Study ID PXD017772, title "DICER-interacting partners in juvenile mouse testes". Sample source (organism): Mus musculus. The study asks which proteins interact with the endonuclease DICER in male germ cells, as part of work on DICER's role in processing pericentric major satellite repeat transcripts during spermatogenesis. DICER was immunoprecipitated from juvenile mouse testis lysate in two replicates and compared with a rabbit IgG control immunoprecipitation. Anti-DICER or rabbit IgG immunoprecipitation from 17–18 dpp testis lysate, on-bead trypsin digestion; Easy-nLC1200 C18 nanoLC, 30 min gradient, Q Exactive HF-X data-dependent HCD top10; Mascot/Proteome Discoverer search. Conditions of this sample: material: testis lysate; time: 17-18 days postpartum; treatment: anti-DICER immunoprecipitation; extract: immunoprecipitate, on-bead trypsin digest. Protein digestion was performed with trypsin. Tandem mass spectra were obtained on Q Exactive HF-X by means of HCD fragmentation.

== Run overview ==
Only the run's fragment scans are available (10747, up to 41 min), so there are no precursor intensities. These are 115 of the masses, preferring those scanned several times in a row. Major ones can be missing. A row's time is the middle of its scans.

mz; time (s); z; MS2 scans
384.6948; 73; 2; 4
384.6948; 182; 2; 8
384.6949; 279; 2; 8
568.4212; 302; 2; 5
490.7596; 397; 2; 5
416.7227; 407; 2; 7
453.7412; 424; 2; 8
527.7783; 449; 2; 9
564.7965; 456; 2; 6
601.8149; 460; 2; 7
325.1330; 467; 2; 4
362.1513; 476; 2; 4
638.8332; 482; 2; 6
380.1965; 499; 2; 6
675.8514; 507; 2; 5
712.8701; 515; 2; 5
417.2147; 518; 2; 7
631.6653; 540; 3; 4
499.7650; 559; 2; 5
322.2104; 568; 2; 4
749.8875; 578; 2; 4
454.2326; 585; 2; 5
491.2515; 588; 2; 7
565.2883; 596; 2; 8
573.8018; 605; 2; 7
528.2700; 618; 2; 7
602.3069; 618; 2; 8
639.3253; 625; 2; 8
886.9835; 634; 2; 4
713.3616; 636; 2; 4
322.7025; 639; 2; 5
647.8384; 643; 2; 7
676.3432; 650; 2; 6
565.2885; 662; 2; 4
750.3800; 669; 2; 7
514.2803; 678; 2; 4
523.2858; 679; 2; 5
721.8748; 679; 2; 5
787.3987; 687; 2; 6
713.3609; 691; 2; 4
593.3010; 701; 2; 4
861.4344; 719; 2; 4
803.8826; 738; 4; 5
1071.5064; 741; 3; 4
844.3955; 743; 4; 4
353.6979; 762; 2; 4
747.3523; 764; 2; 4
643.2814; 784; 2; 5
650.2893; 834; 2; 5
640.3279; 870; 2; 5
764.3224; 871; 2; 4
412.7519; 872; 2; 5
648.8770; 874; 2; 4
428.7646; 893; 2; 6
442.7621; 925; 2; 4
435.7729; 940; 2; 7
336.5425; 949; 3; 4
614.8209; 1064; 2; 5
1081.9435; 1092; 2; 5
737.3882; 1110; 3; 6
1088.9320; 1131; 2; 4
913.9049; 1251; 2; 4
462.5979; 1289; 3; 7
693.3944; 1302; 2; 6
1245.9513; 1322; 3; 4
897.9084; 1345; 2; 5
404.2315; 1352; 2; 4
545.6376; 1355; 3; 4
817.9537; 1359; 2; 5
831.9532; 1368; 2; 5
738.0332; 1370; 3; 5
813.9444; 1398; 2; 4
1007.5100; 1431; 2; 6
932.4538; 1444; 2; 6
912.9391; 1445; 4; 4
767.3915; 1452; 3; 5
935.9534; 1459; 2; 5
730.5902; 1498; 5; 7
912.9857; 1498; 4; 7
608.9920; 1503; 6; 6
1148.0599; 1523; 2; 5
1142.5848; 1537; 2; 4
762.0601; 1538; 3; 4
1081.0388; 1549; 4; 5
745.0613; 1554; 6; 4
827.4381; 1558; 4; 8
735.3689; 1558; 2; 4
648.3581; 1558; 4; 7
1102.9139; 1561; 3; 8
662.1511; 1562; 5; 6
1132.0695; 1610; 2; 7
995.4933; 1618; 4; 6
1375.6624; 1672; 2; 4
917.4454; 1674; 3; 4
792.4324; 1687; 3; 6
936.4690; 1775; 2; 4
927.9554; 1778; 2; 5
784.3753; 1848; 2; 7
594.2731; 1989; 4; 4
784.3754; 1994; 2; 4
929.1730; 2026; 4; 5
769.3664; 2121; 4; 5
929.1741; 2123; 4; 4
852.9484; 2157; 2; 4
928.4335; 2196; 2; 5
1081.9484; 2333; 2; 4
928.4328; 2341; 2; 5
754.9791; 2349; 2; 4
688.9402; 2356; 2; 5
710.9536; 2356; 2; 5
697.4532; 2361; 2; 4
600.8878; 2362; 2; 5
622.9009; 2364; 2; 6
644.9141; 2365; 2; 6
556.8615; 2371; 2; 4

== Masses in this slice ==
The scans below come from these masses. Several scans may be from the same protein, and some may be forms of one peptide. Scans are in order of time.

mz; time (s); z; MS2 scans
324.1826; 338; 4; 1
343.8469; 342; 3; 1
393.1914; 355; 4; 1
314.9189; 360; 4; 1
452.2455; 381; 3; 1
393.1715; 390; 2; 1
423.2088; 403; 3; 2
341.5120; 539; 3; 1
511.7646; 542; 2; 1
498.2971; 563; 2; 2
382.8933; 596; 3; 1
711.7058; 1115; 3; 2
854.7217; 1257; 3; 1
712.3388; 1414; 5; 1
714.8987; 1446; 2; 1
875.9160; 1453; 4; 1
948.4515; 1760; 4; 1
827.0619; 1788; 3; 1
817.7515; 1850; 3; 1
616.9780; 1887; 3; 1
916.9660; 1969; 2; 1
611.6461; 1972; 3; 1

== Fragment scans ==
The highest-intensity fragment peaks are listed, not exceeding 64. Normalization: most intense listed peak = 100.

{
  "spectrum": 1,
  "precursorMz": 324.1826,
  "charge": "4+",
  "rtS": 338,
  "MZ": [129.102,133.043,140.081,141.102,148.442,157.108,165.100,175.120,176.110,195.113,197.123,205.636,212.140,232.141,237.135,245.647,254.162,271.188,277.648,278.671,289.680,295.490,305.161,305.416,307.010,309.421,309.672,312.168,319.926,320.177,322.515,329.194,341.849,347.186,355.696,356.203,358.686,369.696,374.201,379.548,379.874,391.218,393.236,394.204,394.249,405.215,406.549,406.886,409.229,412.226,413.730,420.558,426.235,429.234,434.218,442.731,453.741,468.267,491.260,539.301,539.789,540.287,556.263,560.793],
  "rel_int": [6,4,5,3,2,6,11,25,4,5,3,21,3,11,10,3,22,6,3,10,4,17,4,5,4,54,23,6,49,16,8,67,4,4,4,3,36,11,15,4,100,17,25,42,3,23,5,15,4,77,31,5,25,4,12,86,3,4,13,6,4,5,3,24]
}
ID: RPRPAC(cam)ARPGR (firm, 99%)
Source protein: La-related protein 1 (Larp1, Q6ZQ58)
Annotated peaks:
- Imm-C(cam), 133.043
- y1-H2O, 157.108
- y3++, 165.100
- y1, 175.120
- b3-NH3++, 197.123
- b3++, 205.636
- y2, 232.141
- b2-NH3, 237.135
- b4-NH3++, 245.647
- b2, 254.162
- y5++, 278.671
- b5++, 289.680
- y8+++, 295.490
- y3-NH3, 312.168
- precursor-NH3++++, 319.926
- precursor-NH3++++ iso1, 320.177
- b8+++, 322.515
- y3, 329.194
- y6++, 358.686
- b6++, 369.696
- y10+++, 379.874
- b3-NH3, 393.236
- y7++, 394.204
- b7++, 405.215
- y8-NH3++, 434.218
- y8++, 442.731
- y4-NH3, 468.267
- y5-NH3, 539.301
- y10-NH3++, 560.793

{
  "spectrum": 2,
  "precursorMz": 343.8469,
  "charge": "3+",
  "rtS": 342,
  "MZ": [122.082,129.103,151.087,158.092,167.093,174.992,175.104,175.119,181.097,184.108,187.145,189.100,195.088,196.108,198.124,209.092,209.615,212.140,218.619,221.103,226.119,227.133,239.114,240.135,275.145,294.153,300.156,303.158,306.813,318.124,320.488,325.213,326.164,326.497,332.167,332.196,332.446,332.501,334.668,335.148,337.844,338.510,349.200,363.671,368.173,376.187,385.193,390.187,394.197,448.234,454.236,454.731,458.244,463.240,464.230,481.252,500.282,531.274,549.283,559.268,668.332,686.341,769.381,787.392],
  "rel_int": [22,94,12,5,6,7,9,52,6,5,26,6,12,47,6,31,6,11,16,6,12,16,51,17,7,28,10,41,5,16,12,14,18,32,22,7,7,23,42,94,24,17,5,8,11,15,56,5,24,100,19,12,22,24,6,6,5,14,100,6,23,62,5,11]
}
ID: NKTHTLC(cam)R (firm, 99%)
Source protein: Large ribosomal subunit protein eL37 (Rpl37, Q9D823)
Annotated peaks:
- y1-NH3, 158.092
- y1, 175.119
- int(TH-H2O), 221.103
- b2-NH3, 226.119
- int(TH), 239.114
- y4++, 275.145
- y2-NH3, 318.124
- y5-H2O++, 334.668
- y2, 335.148
- precursor-H2O+++, 337.844
- y6-H2O++, 385.193
- y6++, 394.197
- y3, 448.234
- y7++, 458.244
- b4-H2O, 463.240
- b4-NH3, 464.230
- b4, 481.252
- y4-H2O, 531.274
- y4, 549.283
- y5-H2O, 668.332
- y5, 686.341
- y6-H2O, 769.381
- y6, 787.392

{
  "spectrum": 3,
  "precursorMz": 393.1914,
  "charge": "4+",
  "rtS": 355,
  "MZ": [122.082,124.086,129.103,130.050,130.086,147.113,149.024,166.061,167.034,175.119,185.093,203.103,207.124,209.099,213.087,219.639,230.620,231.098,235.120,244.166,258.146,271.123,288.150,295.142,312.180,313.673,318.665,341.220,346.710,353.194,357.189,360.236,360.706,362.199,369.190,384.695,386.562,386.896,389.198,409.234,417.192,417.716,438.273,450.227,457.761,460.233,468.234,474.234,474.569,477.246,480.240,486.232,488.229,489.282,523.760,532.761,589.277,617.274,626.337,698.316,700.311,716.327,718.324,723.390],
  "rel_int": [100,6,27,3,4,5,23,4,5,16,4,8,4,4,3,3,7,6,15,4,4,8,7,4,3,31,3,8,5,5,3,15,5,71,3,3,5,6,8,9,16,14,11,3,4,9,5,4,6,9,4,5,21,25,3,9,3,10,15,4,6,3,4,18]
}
ID: MREAETEPHEGKR (firm, 99%)
Source protein: Protein BUD31 homolog (Bud31, Q6PGH1)
Annotated peaks:
- y1, 175.119
- int(ET-CO), 203.103
- int(PH-CO), 207.124
- b3++, 209.099
- int(ET-H2O), 213.087
- int(ET), 231.098
- int(PH), 235.120
- b2-NH3, 271.123
- b2, 288.150
- y5++, 313.673
- y6-H2O++, 353.194
- int(REA), 357.189
- y3, 360.236
- y6++, 362.199
- a3, 389.198
- b3, 417.192
- y7-H2O++, 417.716
- a4, 460.233
- y8-H2O++, 468.234
- y8++, 477.246
- y12+++, 480.240
- int(REAE), 486.232
- b4, 488.229
- y4, 489.282
- y9-H2O++, 532.761
- a5, 589.277
- b5, 617.274
- y5, 626.337
- b12++, 698.316
- b6-H2O, 700.311
- b6, 718.324
- y6, 723.390

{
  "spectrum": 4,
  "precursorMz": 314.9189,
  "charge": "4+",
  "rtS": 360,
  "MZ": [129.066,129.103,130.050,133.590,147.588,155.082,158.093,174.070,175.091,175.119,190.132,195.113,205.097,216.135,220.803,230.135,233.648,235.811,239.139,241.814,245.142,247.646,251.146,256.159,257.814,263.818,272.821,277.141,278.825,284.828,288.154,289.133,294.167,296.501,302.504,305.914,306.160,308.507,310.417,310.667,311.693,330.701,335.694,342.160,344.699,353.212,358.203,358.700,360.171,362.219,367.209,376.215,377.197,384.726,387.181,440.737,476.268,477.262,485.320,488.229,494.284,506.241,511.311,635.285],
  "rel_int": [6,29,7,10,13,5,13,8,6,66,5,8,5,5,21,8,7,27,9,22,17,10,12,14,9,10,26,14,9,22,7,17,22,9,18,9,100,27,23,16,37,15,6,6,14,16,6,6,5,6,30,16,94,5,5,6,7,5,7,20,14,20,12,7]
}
ID: HRISKEEAMR (firm, 99%)
Source protein: Large ribosomal subunit protein uL5 (Rpl11, Q9CXW4)
Annotated peaks:
- b2++, 147.588
- y1-NH3, 158.093
- y1, 175.119
- int(SK), 216.135
- b4++, 247.646
- b6+++, 251.146
- b2-NH3, 277.141
- y2-NH3, 289.133
- b2, 294.167
- y2, 306.160
- precursor-H2O++++, 310.417
- precursor-H2O++++ iso1, 310.667
- b5++, 311.693
- y3-NH3, 360.171
- b6-H2O++, 367.209
- b6++, 376.215
- y3, 377.197
- b7++, 440.737
- b4-NH3, 477.262
- int(RISK), 485.320
- y4-H2O, 488.229
- b4, 494.284
- y4, 506.241
- y5, 635.285

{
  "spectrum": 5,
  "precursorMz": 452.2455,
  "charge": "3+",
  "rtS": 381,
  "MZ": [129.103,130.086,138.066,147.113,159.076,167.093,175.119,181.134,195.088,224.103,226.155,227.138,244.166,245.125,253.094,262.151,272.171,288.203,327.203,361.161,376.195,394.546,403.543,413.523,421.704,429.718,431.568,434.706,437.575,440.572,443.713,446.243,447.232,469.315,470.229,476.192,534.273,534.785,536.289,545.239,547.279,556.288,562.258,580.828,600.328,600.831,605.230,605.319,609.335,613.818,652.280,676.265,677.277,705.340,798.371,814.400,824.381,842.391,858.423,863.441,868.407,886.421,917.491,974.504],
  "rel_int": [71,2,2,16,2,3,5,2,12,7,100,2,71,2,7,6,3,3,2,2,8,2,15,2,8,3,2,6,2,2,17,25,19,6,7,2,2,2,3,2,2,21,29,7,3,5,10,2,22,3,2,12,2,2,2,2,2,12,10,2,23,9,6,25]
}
ID: HGFREGTTPKPK (good, 90%)
Source protein: Large ribosomal subunit protein eL37 (Rpl37, Q9D823)
Annotated peaks:
- y1-H2O, 129.103
- y1-NH3, 130.086
- y1, 147.113
- a2, 167.093
- b2, 195.088
- y2-H2O, 226.155
- y2-NH3, 227.138
- y2, 244.166
- y6-H2O++, 327.203
- b8-H2O++, 434.706
- b8++, 443.713
- precursor-H2O+++, 446.243
- y4, 469.315
- b10-H2O++, 547.279
- b10++, 556.288
- y10++, 580.828
- y11-H2O++, 600.328
- y11++, 609.335
- a8, 858.423
- b8-H2O, 868.407
- b8, 886.421

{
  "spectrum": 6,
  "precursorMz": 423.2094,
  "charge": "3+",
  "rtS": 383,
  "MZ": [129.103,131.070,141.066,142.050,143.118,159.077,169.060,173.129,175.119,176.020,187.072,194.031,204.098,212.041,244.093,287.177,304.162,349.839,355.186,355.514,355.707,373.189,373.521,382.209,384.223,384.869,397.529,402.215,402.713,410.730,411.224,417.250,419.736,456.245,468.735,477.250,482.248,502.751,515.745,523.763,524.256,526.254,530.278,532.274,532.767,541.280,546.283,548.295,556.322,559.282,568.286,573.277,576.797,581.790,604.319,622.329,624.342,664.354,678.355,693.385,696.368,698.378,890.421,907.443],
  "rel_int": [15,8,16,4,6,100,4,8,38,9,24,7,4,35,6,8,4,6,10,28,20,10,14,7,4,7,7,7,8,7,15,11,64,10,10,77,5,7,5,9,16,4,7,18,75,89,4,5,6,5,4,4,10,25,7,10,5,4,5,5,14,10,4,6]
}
ID: DAQDQHRLER (firm, 99%)
Source protein: Protein transport protein Sec16A (Sec16a, E9QAT4)
Annotated peaks:
- a2, 159.077
- b2-H2O, 169.060
- y1, 175.119
- b2, 187.072
- int(QD), 244.093
- y4++, 287.177
- y2, 304.162
- y5++, 355.707
- y9+++, 384.869
- y6-H2O++, 410.730
- y6-NH3++, 411.224
- y3, 417.250
- y6++, 419.736
- y7-NH3++, 468.735
- y7++, 477.250
- y8-H2O++, 532.274
- y8-NH3++, 532.767
- y8++, 541.280
- y4-NH3, 556.322
- y9-NH3++, 568.286
- y9++, 576.797
- y5-NH3, 693.385

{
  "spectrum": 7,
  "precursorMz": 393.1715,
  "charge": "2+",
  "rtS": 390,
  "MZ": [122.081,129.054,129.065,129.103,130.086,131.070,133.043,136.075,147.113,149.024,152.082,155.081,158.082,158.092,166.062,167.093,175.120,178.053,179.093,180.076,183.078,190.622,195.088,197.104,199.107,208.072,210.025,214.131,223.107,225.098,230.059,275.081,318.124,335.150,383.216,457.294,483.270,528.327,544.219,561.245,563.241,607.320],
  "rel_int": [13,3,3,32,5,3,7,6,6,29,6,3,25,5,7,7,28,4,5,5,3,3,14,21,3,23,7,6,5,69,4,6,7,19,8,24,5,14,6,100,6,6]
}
ID: unassigned

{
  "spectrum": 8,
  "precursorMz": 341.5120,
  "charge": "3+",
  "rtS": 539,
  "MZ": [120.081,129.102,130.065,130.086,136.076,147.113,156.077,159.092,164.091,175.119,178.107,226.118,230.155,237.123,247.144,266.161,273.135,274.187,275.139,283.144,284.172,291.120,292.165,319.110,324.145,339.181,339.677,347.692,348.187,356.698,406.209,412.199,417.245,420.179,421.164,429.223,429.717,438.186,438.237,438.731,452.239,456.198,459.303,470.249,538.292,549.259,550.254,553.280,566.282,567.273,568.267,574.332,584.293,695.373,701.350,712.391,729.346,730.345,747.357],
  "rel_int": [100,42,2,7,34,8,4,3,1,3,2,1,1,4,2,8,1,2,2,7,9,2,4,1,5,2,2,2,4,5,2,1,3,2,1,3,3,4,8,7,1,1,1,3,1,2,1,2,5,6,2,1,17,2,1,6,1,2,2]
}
ID: FYKNWHK (firm, 99%)
Source protein: Large ribosomal subunit protein uL3 (Rpl3, P27659)
Annotated peaks:
- Imm-F, 120.081
- y1-H2O, 129.102
- y1-NH3, 130.086
- Imm-Y, 136.076
- y1, 147.113
- Imm-W, 159.092
- y2-H2O, 266.161
- a2, 283.144
- y2, 284.172
- int(YK), 292.165
- int(WH), 324.145
- y5-NH3++, 348.187
- y5++, 356.698
- int(YKN), 406.209
- int(KNW), 429.223
- y6-NH3++, 429.717
- int(NWH), 438.186
- y3-H2O, 452.239
- y3, 470.249
- b4, 553.280
- y4-H2O, 566.282
- y4-NH3, 567.273
- y4, 584.293
- y5, 712.391

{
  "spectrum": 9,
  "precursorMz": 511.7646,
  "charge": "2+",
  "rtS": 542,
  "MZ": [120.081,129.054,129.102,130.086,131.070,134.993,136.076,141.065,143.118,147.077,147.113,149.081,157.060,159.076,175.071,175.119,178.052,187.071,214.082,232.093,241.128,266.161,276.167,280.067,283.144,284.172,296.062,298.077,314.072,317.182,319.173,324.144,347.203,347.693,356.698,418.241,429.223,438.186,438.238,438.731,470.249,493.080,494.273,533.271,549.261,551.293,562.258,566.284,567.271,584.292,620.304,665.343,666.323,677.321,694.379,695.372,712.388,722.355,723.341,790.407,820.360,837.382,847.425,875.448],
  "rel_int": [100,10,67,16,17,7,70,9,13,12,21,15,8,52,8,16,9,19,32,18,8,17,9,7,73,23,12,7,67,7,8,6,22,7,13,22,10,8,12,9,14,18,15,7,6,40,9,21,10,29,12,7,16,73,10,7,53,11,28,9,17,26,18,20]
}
Same neutral mass as scan 8, at another charge and at about the same time. Shared peaks include scan 8's y1, y2, y3, y4, y5 and y5++.
ID: FYKNWHK (firm, 99%)
Source protein: Large ribosomal subunit protein uL3 (Rpl3, P27659)
Annotated peaks:
- Imm-F, 120.081
- y1-H2O, 129.102
- y1-NH3, 130.086
- Imm-Y, 136.076
- y1, 147.113
- y2-H2O, 266.161
- a2, 283.144
- y2, 284.172
- y5++, 356.698
- int(KNW), 429.223
- int(NWH), 438.186
- y3, 470.249
- y4-H2O, 566.284
- y4-NH3, 567.271
- y4, 584.292
- y5, 712.388
- y6, 875.448
Likely also present: SSGLGSDVGSR (2+), giving b2 175.071, y1 175.119, b3 232.093, y3 319.173, y4 418.241, y5 533.271, y7 677.321, y8 790.407, y9 847.425

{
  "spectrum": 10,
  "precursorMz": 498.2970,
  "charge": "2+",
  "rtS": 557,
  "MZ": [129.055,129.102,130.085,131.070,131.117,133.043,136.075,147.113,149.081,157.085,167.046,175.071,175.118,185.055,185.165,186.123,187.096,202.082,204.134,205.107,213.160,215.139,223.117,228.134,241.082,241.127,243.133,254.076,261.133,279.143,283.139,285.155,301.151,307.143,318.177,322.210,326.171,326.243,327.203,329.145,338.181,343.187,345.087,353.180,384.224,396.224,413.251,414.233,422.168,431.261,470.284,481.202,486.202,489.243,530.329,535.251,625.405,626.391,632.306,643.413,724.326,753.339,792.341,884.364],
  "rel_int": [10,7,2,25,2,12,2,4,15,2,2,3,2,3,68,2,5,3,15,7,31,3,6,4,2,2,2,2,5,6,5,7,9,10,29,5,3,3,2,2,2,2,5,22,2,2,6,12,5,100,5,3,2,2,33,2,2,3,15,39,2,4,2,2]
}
ID: (pyro)-QQILVNIGK (fair, 80%); (pyro)-QQILVINGK (speculative, 15%)
The order of two neighbouring residues is in doubt.
Source protein: Gasdermin-D (Gsdmd, Q9D8T2), if the peptide is right
Annotated peaks (best match):
- y1-H2O, 129.102
- y1-NH3, 130.085
- y1, 147.113
- y2-H2O, 186.123
- y2, 204.134
- int(NIG), 285.155
- y6++, 322.210
- int(ILV), 326.243
- int(LVN), 327.203
- b3, 353.180
- int(VNIG), 384.224
- y4-H2O, 413.251
- y4-NH3, 414.233
- y4, 431.261
- y5, 530.329
- y6-NH3, 626.391
- y6, 643.413

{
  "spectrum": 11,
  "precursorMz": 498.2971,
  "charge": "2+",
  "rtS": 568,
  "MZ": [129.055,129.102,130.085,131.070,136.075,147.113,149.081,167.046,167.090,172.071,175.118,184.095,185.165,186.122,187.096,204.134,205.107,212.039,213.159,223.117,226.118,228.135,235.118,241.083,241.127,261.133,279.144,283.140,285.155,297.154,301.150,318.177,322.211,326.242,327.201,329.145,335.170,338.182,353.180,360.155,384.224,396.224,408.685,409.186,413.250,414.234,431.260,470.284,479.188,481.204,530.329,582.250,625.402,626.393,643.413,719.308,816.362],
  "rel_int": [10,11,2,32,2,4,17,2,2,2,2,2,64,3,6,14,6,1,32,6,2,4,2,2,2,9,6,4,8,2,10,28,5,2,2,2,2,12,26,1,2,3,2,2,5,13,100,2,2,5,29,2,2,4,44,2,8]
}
ID: (pyro)-QQILVNIGK (good, 85%); (pyro)-QQILVINGK (speculative, 10%)
The order of two neighbouring residues is in doubt.
Source protein: Gasdermin-D (Gsdmd, Q9D8T2)
Annotated peaks (best match):
- y1-H2O, 129.102
- y1-NH3, 130.085
- y1, 147.113
- int(LV-CO), 185.165
- y2-H2O, 186.122
- y2, 204.134
- int(LV), 213.159
- int(NI), 228.135
- int(NIG), 285.155
- y6++, 322.211
- int(ILV), 326.242
- int(LVN), 327.201
- b3-H2O, 335.170
- b3, 353.180
- int(VNIG), 384.224
- y4-H2O, 413.250
- y4-NH3, 414.234
- y4, 431.260
- y5, 530.329
- y6, 643.413

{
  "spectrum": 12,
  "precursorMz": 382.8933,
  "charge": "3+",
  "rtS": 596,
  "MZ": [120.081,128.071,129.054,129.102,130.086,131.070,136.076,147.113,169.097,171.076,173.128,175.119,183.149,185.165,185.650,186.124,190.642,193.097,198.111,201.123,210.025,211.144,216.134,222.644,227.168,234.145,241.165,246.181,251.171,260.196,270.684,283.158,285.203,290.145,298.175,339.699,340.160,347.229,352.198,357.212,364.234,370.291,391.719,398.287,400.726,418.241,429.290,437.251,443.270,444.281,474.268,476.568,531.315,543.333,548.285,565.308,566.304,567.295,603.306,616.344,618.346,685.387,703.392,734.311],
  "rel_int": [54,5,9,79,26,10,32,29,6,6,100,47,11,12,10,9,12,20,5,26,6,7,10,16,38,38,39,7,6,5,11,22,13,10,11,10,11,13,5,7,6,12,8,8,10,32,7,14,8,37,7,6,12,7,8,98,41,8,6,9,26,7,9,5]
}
ID: RKIMSSPLSK (firm, 99%)
Source protein: Large ribosomal subunit protein uL24 (Rpl26, P61255)
Annotated peaks:
- y1-H2O, 129.102
- y1-NH3, 130.086
- y1, 147.113
- b3-H2O++, 190.642
- y2-H2O, 216.134
- y4++, 222.644
- y2, 234.145
- b2, 285.203
- int(SPL), 298.175
- y3, 347.229
- b6++, 352.198
- a3, 370.291
- b7-H2O++, 391.719
- b3, 398.287
- b7++, 400.726
- y4, 444.281
- y5, 531.315
- y6, 618.346
- b6-H2O, 685.387
- b6, 703.392

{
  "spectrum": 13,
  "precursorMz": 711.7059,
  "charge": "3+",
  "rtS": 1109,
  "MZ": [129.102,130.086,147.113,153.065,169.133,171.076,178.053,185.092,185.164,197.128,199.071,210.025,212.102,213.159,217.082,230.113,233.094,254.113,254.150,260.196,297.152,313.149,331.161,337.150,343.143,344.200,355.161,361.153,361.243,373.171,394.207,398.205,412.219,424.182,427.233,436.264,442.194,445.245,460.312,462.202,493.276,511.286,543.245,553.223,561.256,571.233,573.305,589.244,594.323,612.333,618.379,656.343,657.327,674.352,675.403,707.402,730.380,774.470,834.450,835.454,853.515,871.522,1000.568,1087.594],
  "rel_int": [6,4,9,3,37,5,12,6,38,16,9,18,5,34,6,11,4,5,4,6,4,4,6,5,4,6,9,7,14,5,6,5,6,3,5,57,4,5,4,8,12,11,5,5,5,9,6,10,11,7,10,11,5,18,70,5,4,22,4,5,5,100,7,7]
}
ID: no reliable match

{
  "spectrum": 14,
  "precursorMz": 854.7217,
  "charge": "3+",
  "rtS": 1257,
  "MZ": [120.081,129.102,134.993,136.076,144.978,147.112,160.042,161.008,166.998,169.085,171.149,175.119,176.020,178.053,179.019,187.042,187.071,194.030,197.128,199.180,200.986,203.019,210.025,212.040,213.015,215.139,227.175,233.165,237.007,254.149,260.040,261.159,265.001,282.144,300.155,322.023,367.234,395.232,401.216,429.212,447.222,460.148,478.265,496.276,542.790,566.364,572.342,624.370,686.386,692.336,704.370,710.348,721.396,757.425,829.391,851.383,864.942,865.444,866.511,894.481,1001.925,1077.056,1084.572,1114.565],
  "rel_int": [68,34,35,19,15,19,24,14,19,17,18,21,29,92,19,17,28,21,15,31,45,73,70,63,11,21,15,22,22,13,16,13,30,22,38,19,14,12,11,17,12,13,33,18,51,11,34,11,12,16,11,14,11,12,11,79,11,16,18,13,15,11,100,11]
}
ID: EGLFLDADPC(cam)SDQGYHANPGATVK (good, 90%)
Source protein: SHC SH2 domain-binding protein 1 (Shcbp1, Q9Z179)
Annotated peaks:
- Imm-F, 120.081
- y1-H2O, 129.102
- Imm-Y, 136.076
- y1, 147.112
- b2, 187.071
- b3-H2O, 282.144
- b3, 300.155
- b4-H2O, 429.212
- b4, 447.222
- int(DPC(cam)S), 460.148
- y6, 572.342
- y7, 686.386
- y8, 757.425
- y16++, 851.383
- y9, 894.481
- y19++, 1001.925
- y11, 1114.565

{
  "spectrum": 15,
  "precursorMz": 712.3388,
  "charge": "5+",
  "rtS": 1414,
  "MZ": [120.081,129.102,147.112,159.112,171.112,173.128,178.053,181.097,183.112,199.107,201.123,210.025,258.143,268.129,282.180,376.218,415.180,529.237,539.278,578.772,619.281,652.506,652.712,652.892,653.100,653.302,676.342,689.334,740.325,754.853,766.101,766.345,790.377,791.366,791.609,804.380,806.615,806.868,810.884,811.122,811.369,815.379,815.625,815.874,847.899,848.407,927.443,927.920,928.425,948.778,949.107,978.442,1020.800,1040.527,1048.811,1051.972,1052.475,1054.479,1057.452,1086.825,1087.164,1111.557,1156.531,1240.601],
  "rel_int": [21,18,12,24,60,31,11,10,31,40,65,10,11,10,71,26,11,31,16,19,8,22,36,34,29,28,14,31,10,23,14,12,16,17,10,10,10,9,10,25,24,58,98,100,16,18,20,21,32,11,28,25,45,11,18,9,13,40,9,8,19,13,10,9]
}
ID: LSVPTSEWQRGDVFTC(cam)SVMHEALHNHYTQK (firm, 99%)
Annotated peaks:
- Imm-F, 120.081
- y1-H2O, 129.102
- y1, 147.112
- a2, 173.128
- b2-H2O, 183.112
- b2, 201.123
- y2-NH3, 258.143
- b3-H2O, 282.180
- y3, 376.218
- int(PTSE), 415.180
- y4, 539.278
- y5, 676.342
- y11++, 689.334
- y12++, 754.853
- y6, 790.377
- y13++, 804.380
- y14++, 847.899
- y14++ iso1, 848.407
- y7, 927.443
- y15++, 927.920
- y15++ iso1, 928.425
- y23+++, 948.778
- y23+++ iso1, 949.107
- y16++, 978.442
- y25+++, 1020.800
- y8, 1040.527
- y17++, 1051.972
- y17++ iso1, 1052.475
- y26+++, 1054.479
- y27+++, 1086.825
- y27+++ iso1, 1087.164
- y9, 1111.557
- y10, 1240.601

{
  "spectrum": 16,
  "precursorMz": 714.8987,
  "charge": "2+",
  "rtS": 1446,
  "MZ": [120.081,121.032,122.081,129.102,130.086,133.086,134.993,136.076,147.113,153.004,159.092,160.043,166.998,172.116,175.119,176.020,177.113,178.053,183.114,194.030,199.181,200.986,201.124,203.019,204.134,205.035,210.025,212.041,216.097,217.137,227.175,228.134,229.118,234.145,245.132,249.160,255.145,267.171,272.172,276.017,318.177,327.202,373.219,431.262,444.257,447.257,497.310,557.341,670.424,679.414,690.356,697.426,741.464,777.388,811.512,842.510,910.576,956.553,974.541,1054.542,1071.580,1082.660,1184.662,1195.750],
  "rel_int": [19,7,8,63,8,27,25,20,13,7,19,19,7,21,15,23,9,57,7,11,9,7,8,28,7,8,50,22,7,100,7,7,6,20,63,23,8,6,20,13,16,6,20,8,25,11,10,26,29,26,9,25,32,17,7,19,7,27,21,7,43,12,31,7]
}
ID: MLLDNTALLATPR (firm, 99%)
Source protein: Synaptojanin-2 (Synj2, Q9D2G5)
Annotated peaks:
- y1, 175.119
- a2, 217.137
- b2, 245.132
- y2-NH3, 255.145
- y2, 272.172
- y6-NH3++, 327.202
- y3, 373.219
- y4, 444.257
- y5, 557.341
- y6, 670.424
- y7, 741.464
- y8, 842.510
- y9, 956.553
- y10, 1071.580
- y11, 1184.662

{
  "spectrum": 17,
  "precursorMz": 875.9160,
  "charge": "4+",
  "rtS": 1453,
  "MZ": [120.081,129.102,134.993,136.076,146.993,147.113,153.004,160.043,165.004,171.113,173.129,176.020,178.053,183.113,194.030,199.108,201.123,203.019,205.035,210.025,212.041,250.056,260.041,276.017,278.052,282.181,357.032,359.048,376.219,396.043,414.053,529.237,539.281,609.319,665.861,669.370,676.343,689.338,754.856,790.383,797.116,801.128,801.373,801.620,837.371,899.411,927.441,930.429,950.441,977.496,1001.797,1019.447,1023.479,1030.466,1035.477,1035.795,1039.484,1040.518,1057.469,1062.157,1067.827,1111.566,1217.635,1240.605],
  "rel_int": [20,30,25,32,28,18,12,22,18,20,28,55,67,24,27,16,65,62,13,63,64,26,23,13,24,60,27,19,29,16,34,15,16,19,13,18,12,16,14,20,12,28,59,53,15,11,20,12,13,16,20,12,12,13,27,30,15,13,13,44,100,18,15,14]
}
Compared with scan 15, this peptide measures about 57.02 Da lighter. Recurring here: scan 15's y5, y6, y7, y8, y9, y10, y11++ and y12++. Moved by the same mass, divided by the ion's charge: that scan's y15++ to 899.411, y17++ to 1023.479, y25+++ to 1001.797, y26+++ to 1035.477, y27+++ to 1067.827.
ID: LSVPTSEWQRGDVFTCSVMHEALHNHYTQK (firm, 99%)
Annotated peaks:
- Imm-F, 120.081
- y1-H2O, 129.102
- Imm-Y, 136.076
- y1, 147.113
- a2, 173.129
- b2-H2O, 183.113
- b2, 201.123
- b3-H2O, 282.181
- y3, 376.219
- y4, 539.281
- y5, 676.343
- y11++, 689.338
- y12++, 754.856
- y6, 790.383
- y15++, 899.411
- y7, 927.441
- y25+++, 1001.797
- y17++, 1023.479
- y26+++, 1035.477
- y8, 1040.518
- y27+++, 1067.827
- y9, 1111.566
- y10, 1240.605

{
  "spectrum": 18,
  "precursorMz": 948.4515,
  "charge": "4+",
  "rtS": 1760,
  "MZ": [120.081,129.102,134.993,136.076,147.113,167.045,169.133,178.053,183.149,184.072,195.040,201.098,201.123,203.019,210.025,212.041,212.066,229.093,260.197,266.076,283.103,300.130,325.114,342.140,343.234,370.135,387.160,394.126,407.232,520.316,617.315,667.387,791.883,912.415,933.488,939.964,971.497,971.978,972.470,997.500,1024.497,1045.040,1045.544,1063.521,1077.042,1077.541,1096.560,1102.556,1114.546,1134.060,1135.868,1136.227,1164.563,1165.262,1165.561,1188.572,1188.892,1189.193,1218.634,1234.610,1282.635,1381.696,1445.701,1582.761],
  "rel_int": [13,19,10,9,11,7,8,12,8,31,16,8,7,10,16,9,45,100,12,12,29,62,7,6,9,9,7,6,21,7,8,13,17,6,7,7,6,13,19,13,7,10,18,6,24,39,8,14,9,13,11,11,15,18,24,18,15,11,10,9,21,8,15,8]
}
ID: NNASTDYDLSDKSINPLGGFVHYGEVTNDFIM(ox)LK (firm, 99%)
Source protein: Large ribosomal subunit protein uL3 (Rpl3, P27659)
Annotated peaks:
- Imm-F, 120.081
- y1-H2O, 129.102
- Imm-Y, 136.076
- y1, 147.113
- a2, 201.098
- int(LS), 201.123
- b2-NH3, 212.066
- b2, 229.093
- y2, 260.197
- b3-NH3, 283.103
- b3, 300.130
- y3-CH4SO, 343.234
- b4-NH3, 370.135
- b4, 387.160
- int(DYD), 394.126
- y3, 407.232
- y4, 520.316
- y5, 667.387
- y13++, 791.883
- y17++, 971.978
- y8, 997.500
- y19-CH4SO++, 1045.040
- y19-CH4SO++ iso1, 1045.544
- y28+++, 1063.521
- y19++, 1077.042
- y19++ iso1, 1077.541
- y9, 1096.560
- y20++, 1134.060
- y31+++, 1164.563
- y11-CH4SO, 1218.634
- y11, 1282.635
- y12-CH4SO, 1381.696
- y12, 1445.701
- y13, 1582.761

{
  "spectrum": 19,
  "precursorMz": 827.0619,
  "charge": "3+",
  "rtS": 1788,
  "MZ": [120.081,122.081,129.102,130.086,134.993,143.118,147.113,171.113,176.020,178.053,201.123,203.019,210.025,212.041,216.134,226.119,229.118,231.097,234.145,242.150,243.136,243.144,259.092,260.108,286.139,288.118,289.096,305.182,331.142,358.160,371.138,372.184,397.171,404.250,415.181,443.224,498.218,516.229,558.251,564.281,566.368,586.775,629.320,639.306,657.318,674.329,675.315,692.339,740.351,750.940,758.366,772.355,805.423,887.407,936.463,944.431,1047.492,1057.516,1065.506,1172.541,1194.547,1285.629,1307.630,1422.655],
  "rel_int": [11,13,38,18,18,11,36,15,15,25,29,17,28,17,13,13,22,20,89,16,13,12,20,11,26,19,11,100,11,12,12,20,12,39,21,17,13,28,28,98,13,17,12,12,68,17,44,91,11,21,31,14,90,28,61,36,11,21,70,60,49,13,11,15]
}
ID: NKEADVTEGLDLEEMLQC(cam)VASK (firm, 99%)
Source protein: SHC SH2 domain-binding protein 1 (Shcbp1, Q9Z179)
Annotated peaks:
- y1-H2O, 129.102
- y1-NH3, 130.086
- int(GL-CO), 143.118
- y1, 147.113
- int(GL), 171.113
- int(VT), 201.123
- y2-H2O, 216.134
- b2-NH3, 226.119
- int(LD), 229.118
- int(TE), 231.097
- y2, 234.145
- int(LQ), 242.150
- int(LE), 243.136
- b2, 243.144
- int(EE), 259.092
- int(C(cam)V), 260.108
- int(ADV), 286.139
- int(TEG), 288.118
- int(QC(cam)), 289.096
- y3, 305.182
- int(C(cam)VA), 331.142
- int(DLE), 358.160
- b3, 372.184
- y4, 404.250
- int(EADV), 415.181
- b4, 443.224
- b5, 558.251
- y5, 564.281
- b11++, 586.775
- a6, 629.320
- b6-H2O, 639.306
- b6, 657.318
- y6-H2O, 674.329
- y6-NH3, 675.315
- y6, 692.339
- b7-H2O, 740.351
- b7, 758.366
- b14++, 772.355
- y7, 805.423
- b8, 887.407
- y8, 936.463
- b9, 944.431
- y9-H2O, 1047.492
- b10, 1057.516
- y9, 1065.506
- b11, 1172.541
- y10, 1194.547
- b12, 1285.629
- y11, 1307.630
- y12, 1422.655

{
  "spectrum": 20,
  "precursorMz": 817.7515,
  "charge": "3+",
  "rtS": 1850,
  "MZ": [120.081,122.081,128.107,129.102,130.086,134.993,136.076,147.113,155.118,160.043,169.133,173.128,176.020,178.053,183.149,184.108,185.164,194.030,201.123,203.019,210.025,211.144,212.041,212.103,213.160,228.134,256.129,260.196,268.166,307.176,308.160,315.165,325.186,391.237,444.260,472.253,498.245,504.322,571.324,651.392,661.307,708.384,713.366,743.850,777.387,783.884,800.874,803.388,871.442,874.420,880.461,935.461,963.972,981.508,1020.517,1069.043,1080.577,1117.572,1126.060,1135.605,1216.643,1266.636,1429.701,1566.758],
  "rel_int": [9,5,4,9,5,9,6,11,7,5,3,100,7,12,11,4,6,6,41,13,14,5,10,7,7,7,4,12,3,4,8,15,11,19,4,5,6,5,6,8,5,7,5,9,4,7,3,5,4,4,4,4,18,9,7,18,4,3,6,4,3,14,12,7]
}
ID: SINPLGGFVHYGEVTNDFIMLK (firm, 99%)
Source protein: Large ribosomal subunit protein uL3 (Rpl3, P27659)
Annotated peaks:
- Imm-F, 120.081
- y1-H2O, 129.102
- y1-NH3, 130.086
- Imm-Y, 136.076
- y1, 147.113
- a2, 173.128
- int(PL-CO), 183.149
- int(NP-CO), 184.108
- b2, 201.123
- int(PL), 211.144
- int(NP), 212.103
- int(IN), 228.134
- y2, 260.196
- int(PLG), 268.166
- b3, 315.165
- int(INP), 325.186
- y3, 391.237
- int(PLGGF), 472.253
- y4, 504.322
- int(PLGGFV), 571.324
- y5, 651.392
- b15-H2O++, 777.387
- y13++, 783.884
- y7, 880.461
- y16++, 935.461
- y17++, 963.972
- y8, 981.508
- y18++, 1020.517
- y19++, 1069.043
- y9, 1080.577
- y20++, 1126.060
- y11, 1266.636
- y12, 1429.701
- y13, 1566.758

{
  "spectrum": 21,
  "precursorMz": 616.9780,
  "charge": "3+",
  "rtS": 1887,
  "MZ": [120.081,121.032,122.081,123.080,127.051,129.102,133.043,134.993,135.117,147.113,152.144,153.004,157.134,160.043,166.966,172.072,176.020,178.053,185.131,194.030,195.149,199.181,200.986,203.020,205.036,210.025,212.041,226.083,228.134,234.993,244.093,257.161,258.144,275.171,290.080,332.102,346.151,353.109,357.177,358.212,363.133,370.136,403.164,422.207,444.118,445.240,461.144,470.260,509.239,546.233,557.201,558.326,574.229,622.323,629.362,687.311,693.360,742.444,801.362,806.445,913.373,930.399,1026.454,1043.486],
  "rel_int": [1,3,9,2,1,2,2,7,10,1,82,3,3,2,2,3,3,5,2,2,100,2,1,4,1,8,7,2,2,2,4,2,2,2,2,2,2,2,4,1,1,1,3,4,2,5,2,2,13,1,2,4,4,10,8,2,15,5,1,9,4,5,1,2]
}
ID: GNC(cam)EIINELLAISM(ox)QK (firm, 99%)
Source protein: SHC SH2 domain-binding protein 1 (Shcbp1, Q9Z179)
Annotated peaks:
- y1-H2O, 129.102
- Imm-C(cam), 133.043
- y1, 147.113
- b2, 172.072
- y2-H2O, 257.161
- y2-NH3, 258.144
- y2, 275.171
- b3, 332.102
- int(INE), 357.177
- int(SM(ox)Q), 363.133
- int(C(cam)EI), 403.164
- y3, 422.207
- b4-NH3, 444.118
- y4-CH4SO, 445.240
- b4, 461.144
- int(EIIN), 470.260
- y4, 509.239
- a5, 546.233
- b5-NH3, 557.201
- y5-CH4SO, 558.326
- b5, 574.229
- y5, 622.323
- y6-CH4SO, 629.362
- b6, 687.311
- y6, 693.360
- y7-CH4SO, 742.444
- b7, 801.362
- y7, 806.445
- b8-NH3, 913.373
- b8, 930.399
- b9-NH3, 1026.454
- b9, 1043.486

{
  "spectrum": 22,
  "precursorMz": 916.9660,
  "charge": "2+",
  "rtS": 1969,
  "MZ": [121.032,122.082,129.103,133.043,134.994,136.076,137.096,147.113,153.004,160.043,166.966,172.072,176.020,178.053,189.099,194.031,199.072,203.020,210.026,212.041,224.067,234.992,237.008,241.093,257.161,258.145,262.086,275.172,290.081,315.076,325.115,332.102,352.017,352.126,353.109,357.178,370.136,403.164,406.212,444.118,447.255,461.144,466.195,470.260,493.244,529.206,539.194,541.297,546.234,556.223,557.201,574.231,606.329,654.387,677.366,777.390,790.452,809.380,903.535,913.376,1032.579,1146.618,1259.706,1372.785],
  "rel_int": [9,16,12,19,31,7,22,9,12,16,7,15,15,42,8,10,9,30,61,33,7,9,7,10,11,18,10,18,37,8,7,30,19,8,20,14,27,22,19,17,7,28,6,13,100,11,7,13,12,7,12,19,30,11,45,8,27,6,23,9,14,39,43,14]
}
Relative to scan 21, the neutral mass is about 15.99 Da lighter. The peaks in common include that scan's b2, b3, b4, b5, y1 and y2. Moved by the same mass: scan 21's y3 to 406.212, y4 to 493.244, y5 to 606.329, y6 to 677.366, y7 to 790.452.
ID: GNC(cam)EIINELLAISMQK (firm, 99%)
Source protein: SHC SH2 domain-binding protein 1 (Shcbp1, Q9Z179)
Annotated peaks:
- y1-H2O, 129.103
- Imm-C(cam), 133.043
- y1, 147.113
- b2, 172.072
- y2-H2O, 257.161
- y2-NH3, 258.145
- int(C(cam)E-CO), 262.086
- y2, 275.172
- int(C(cam)E), 290.081
- b3-NH3, 315.076
- b3, 332.102
- int(INE), 357.178
- int(C(cam)EI), 403.164
- y3, 406.212
- b4-NH3, 444.118
- b4, 461.144
- int(EIIN), 470.260
- y4, 493.244
- a5, 546.234
- b5-H2O, 556.223
- b5-NH3, 557.201
- b5, 574.231
- y5, 606.329
- y6, 677.366
- y7, 790.452
- y8, 903.535
- b8-NH3, 913.376
- y9, 1032.579
- y10, 1146.618
- y11, 1259.706
- y12, 1372.785

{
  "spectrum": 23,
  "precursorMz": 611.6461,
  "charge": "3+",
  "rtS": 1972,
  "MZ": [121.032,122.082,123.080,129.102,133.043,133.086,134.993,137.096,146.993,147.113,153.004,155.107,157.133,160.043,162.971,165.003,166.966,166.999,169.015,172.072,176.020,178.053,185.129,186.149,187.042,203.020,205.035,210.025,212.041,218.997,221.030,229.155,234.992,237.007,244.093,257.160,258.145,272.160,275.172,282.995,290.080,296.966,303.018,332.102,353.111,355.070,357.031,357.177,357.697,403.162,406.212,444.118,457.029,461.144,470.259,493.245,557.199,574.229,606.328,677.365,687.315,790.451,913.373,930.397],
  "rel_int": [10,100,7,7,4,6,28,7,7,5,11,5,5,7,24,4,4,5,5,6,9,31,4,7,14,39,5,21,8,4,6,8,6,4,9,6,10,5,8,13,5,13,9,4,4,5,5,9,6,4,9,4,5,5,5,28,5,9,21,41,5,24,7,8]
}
The same neutral mass as scan 22, in a different charge state and at about the same time. Shared peaks include scan 22's b5, y1, y2, y3, y4, y5, y6 and y7.
ID: GNC(cam)EIINELLAISMQK (firm, 99%)
Source protein: SHC SH2 domain-binding protein 1 (Shcbp1, Q9Z179)
Annotated peaks:
- y1-H2O, 129.102
- Imm-C(cam), 133.043
- y1, 147.113
- b2, 172.072
- y2-H2O, 257.160
- y2-NH3, 258.145
- int(AIS), 272.160
- y2, 275.172
- b3, 332.102
- int(INE), 357.177
- int(C(cam)EI), 403.162
- y3, 406.212
- b4-NH3, 444.118
- b4, 461.144
- int(EIIN), 470.259
- y4, 493.245
- b5-NH3, 557.199
- b5, 574.229
- y5, 606.328
- y6, 677.365
- b6, 687.315
- y7, 790.451
- b8-NH3, 913.373
- b8, 930.397

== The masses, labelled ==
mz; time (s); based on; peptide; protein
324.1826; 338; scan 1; RPRPAC(cam)ARPGR; Larp1
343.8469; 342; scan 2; NKTHTLC(cam)R; Rpl37
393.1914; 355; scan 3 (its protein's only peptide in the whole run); MREAETEPHEGKR; Bud31 (rests on one peptide)
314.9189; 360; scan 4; HRISKEEAMR; Rpl11
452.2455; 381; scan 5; HGFREGTTPKPK; Rpl37
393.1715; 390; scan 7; unknown; -
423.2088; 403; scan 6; DAQDQHRLER; Sec16a
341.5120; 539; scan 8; FYKNWHK; Rpl3
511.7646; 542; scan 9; FYKNWHK; Rpl3
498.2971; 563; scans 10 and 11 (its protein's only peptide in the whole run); (pyro)-QQILVNIGK; Gsdmd (rests on one peptide)
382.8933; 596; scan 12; RKIMSSPLSK; Rpl26
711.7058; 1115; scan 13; unknown; -
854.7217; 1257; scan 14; EGLFLDADPC(cam)SDQGYHANPGATVK; Shcbp1
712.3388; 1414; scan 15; LSVPTSEWQRGDVFTC(cam)SVMHEALHNHYTQK; -
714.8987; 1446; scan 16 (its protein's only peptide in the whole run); MLLDNTALLATPR; Synj2 (rests on one peptide)
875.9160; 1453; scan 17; LSVPTSEWQRGDVFTCSVMHEALHNHYTQK; -
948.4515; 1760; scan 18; NNASTDYDLSDKSINPLGGFVHYGEVTNDFIM(ox)LK; Rpl3
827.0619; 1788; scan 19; NKEADVTEGLDLEEMLQC(cam)VASK; Shcbp1
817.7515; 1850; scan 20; SINPLGGFVHYGEVTNDFIMLK; Rpl3
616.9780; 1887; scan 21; GNC(cam)EIINELLAISM(ox)QK; Shcbp1
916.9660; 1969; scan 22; GNC(cam)EIINELLAISMQK; Shcbp1
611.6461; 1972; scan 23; GNC(cam)EIINELLAISMQK; Shcbp1

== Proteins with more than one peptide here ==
- Scans 2 and 5: 2 peptides of Large ribosomal subunit protein eL37 (Rpl37, Q9D823). These scans cover residues 13-20 and 76-87 of its 97 residues.
- Scans 8, 9, 18 and 20: 3 peptides of Large ribosomal subunit protein uL3 (Rpl3, P27659). These scans cover residues 118-124 and 301-334 of its 403 residues.
- Scans 14, 19, 21, 22 and 23: 3 peptides of SHC SH2 domain-binding protein 1 (Shcbp1, Q9Z179). These scans cover residues 34-57, 571-592 and 607-622 of its 668 residues.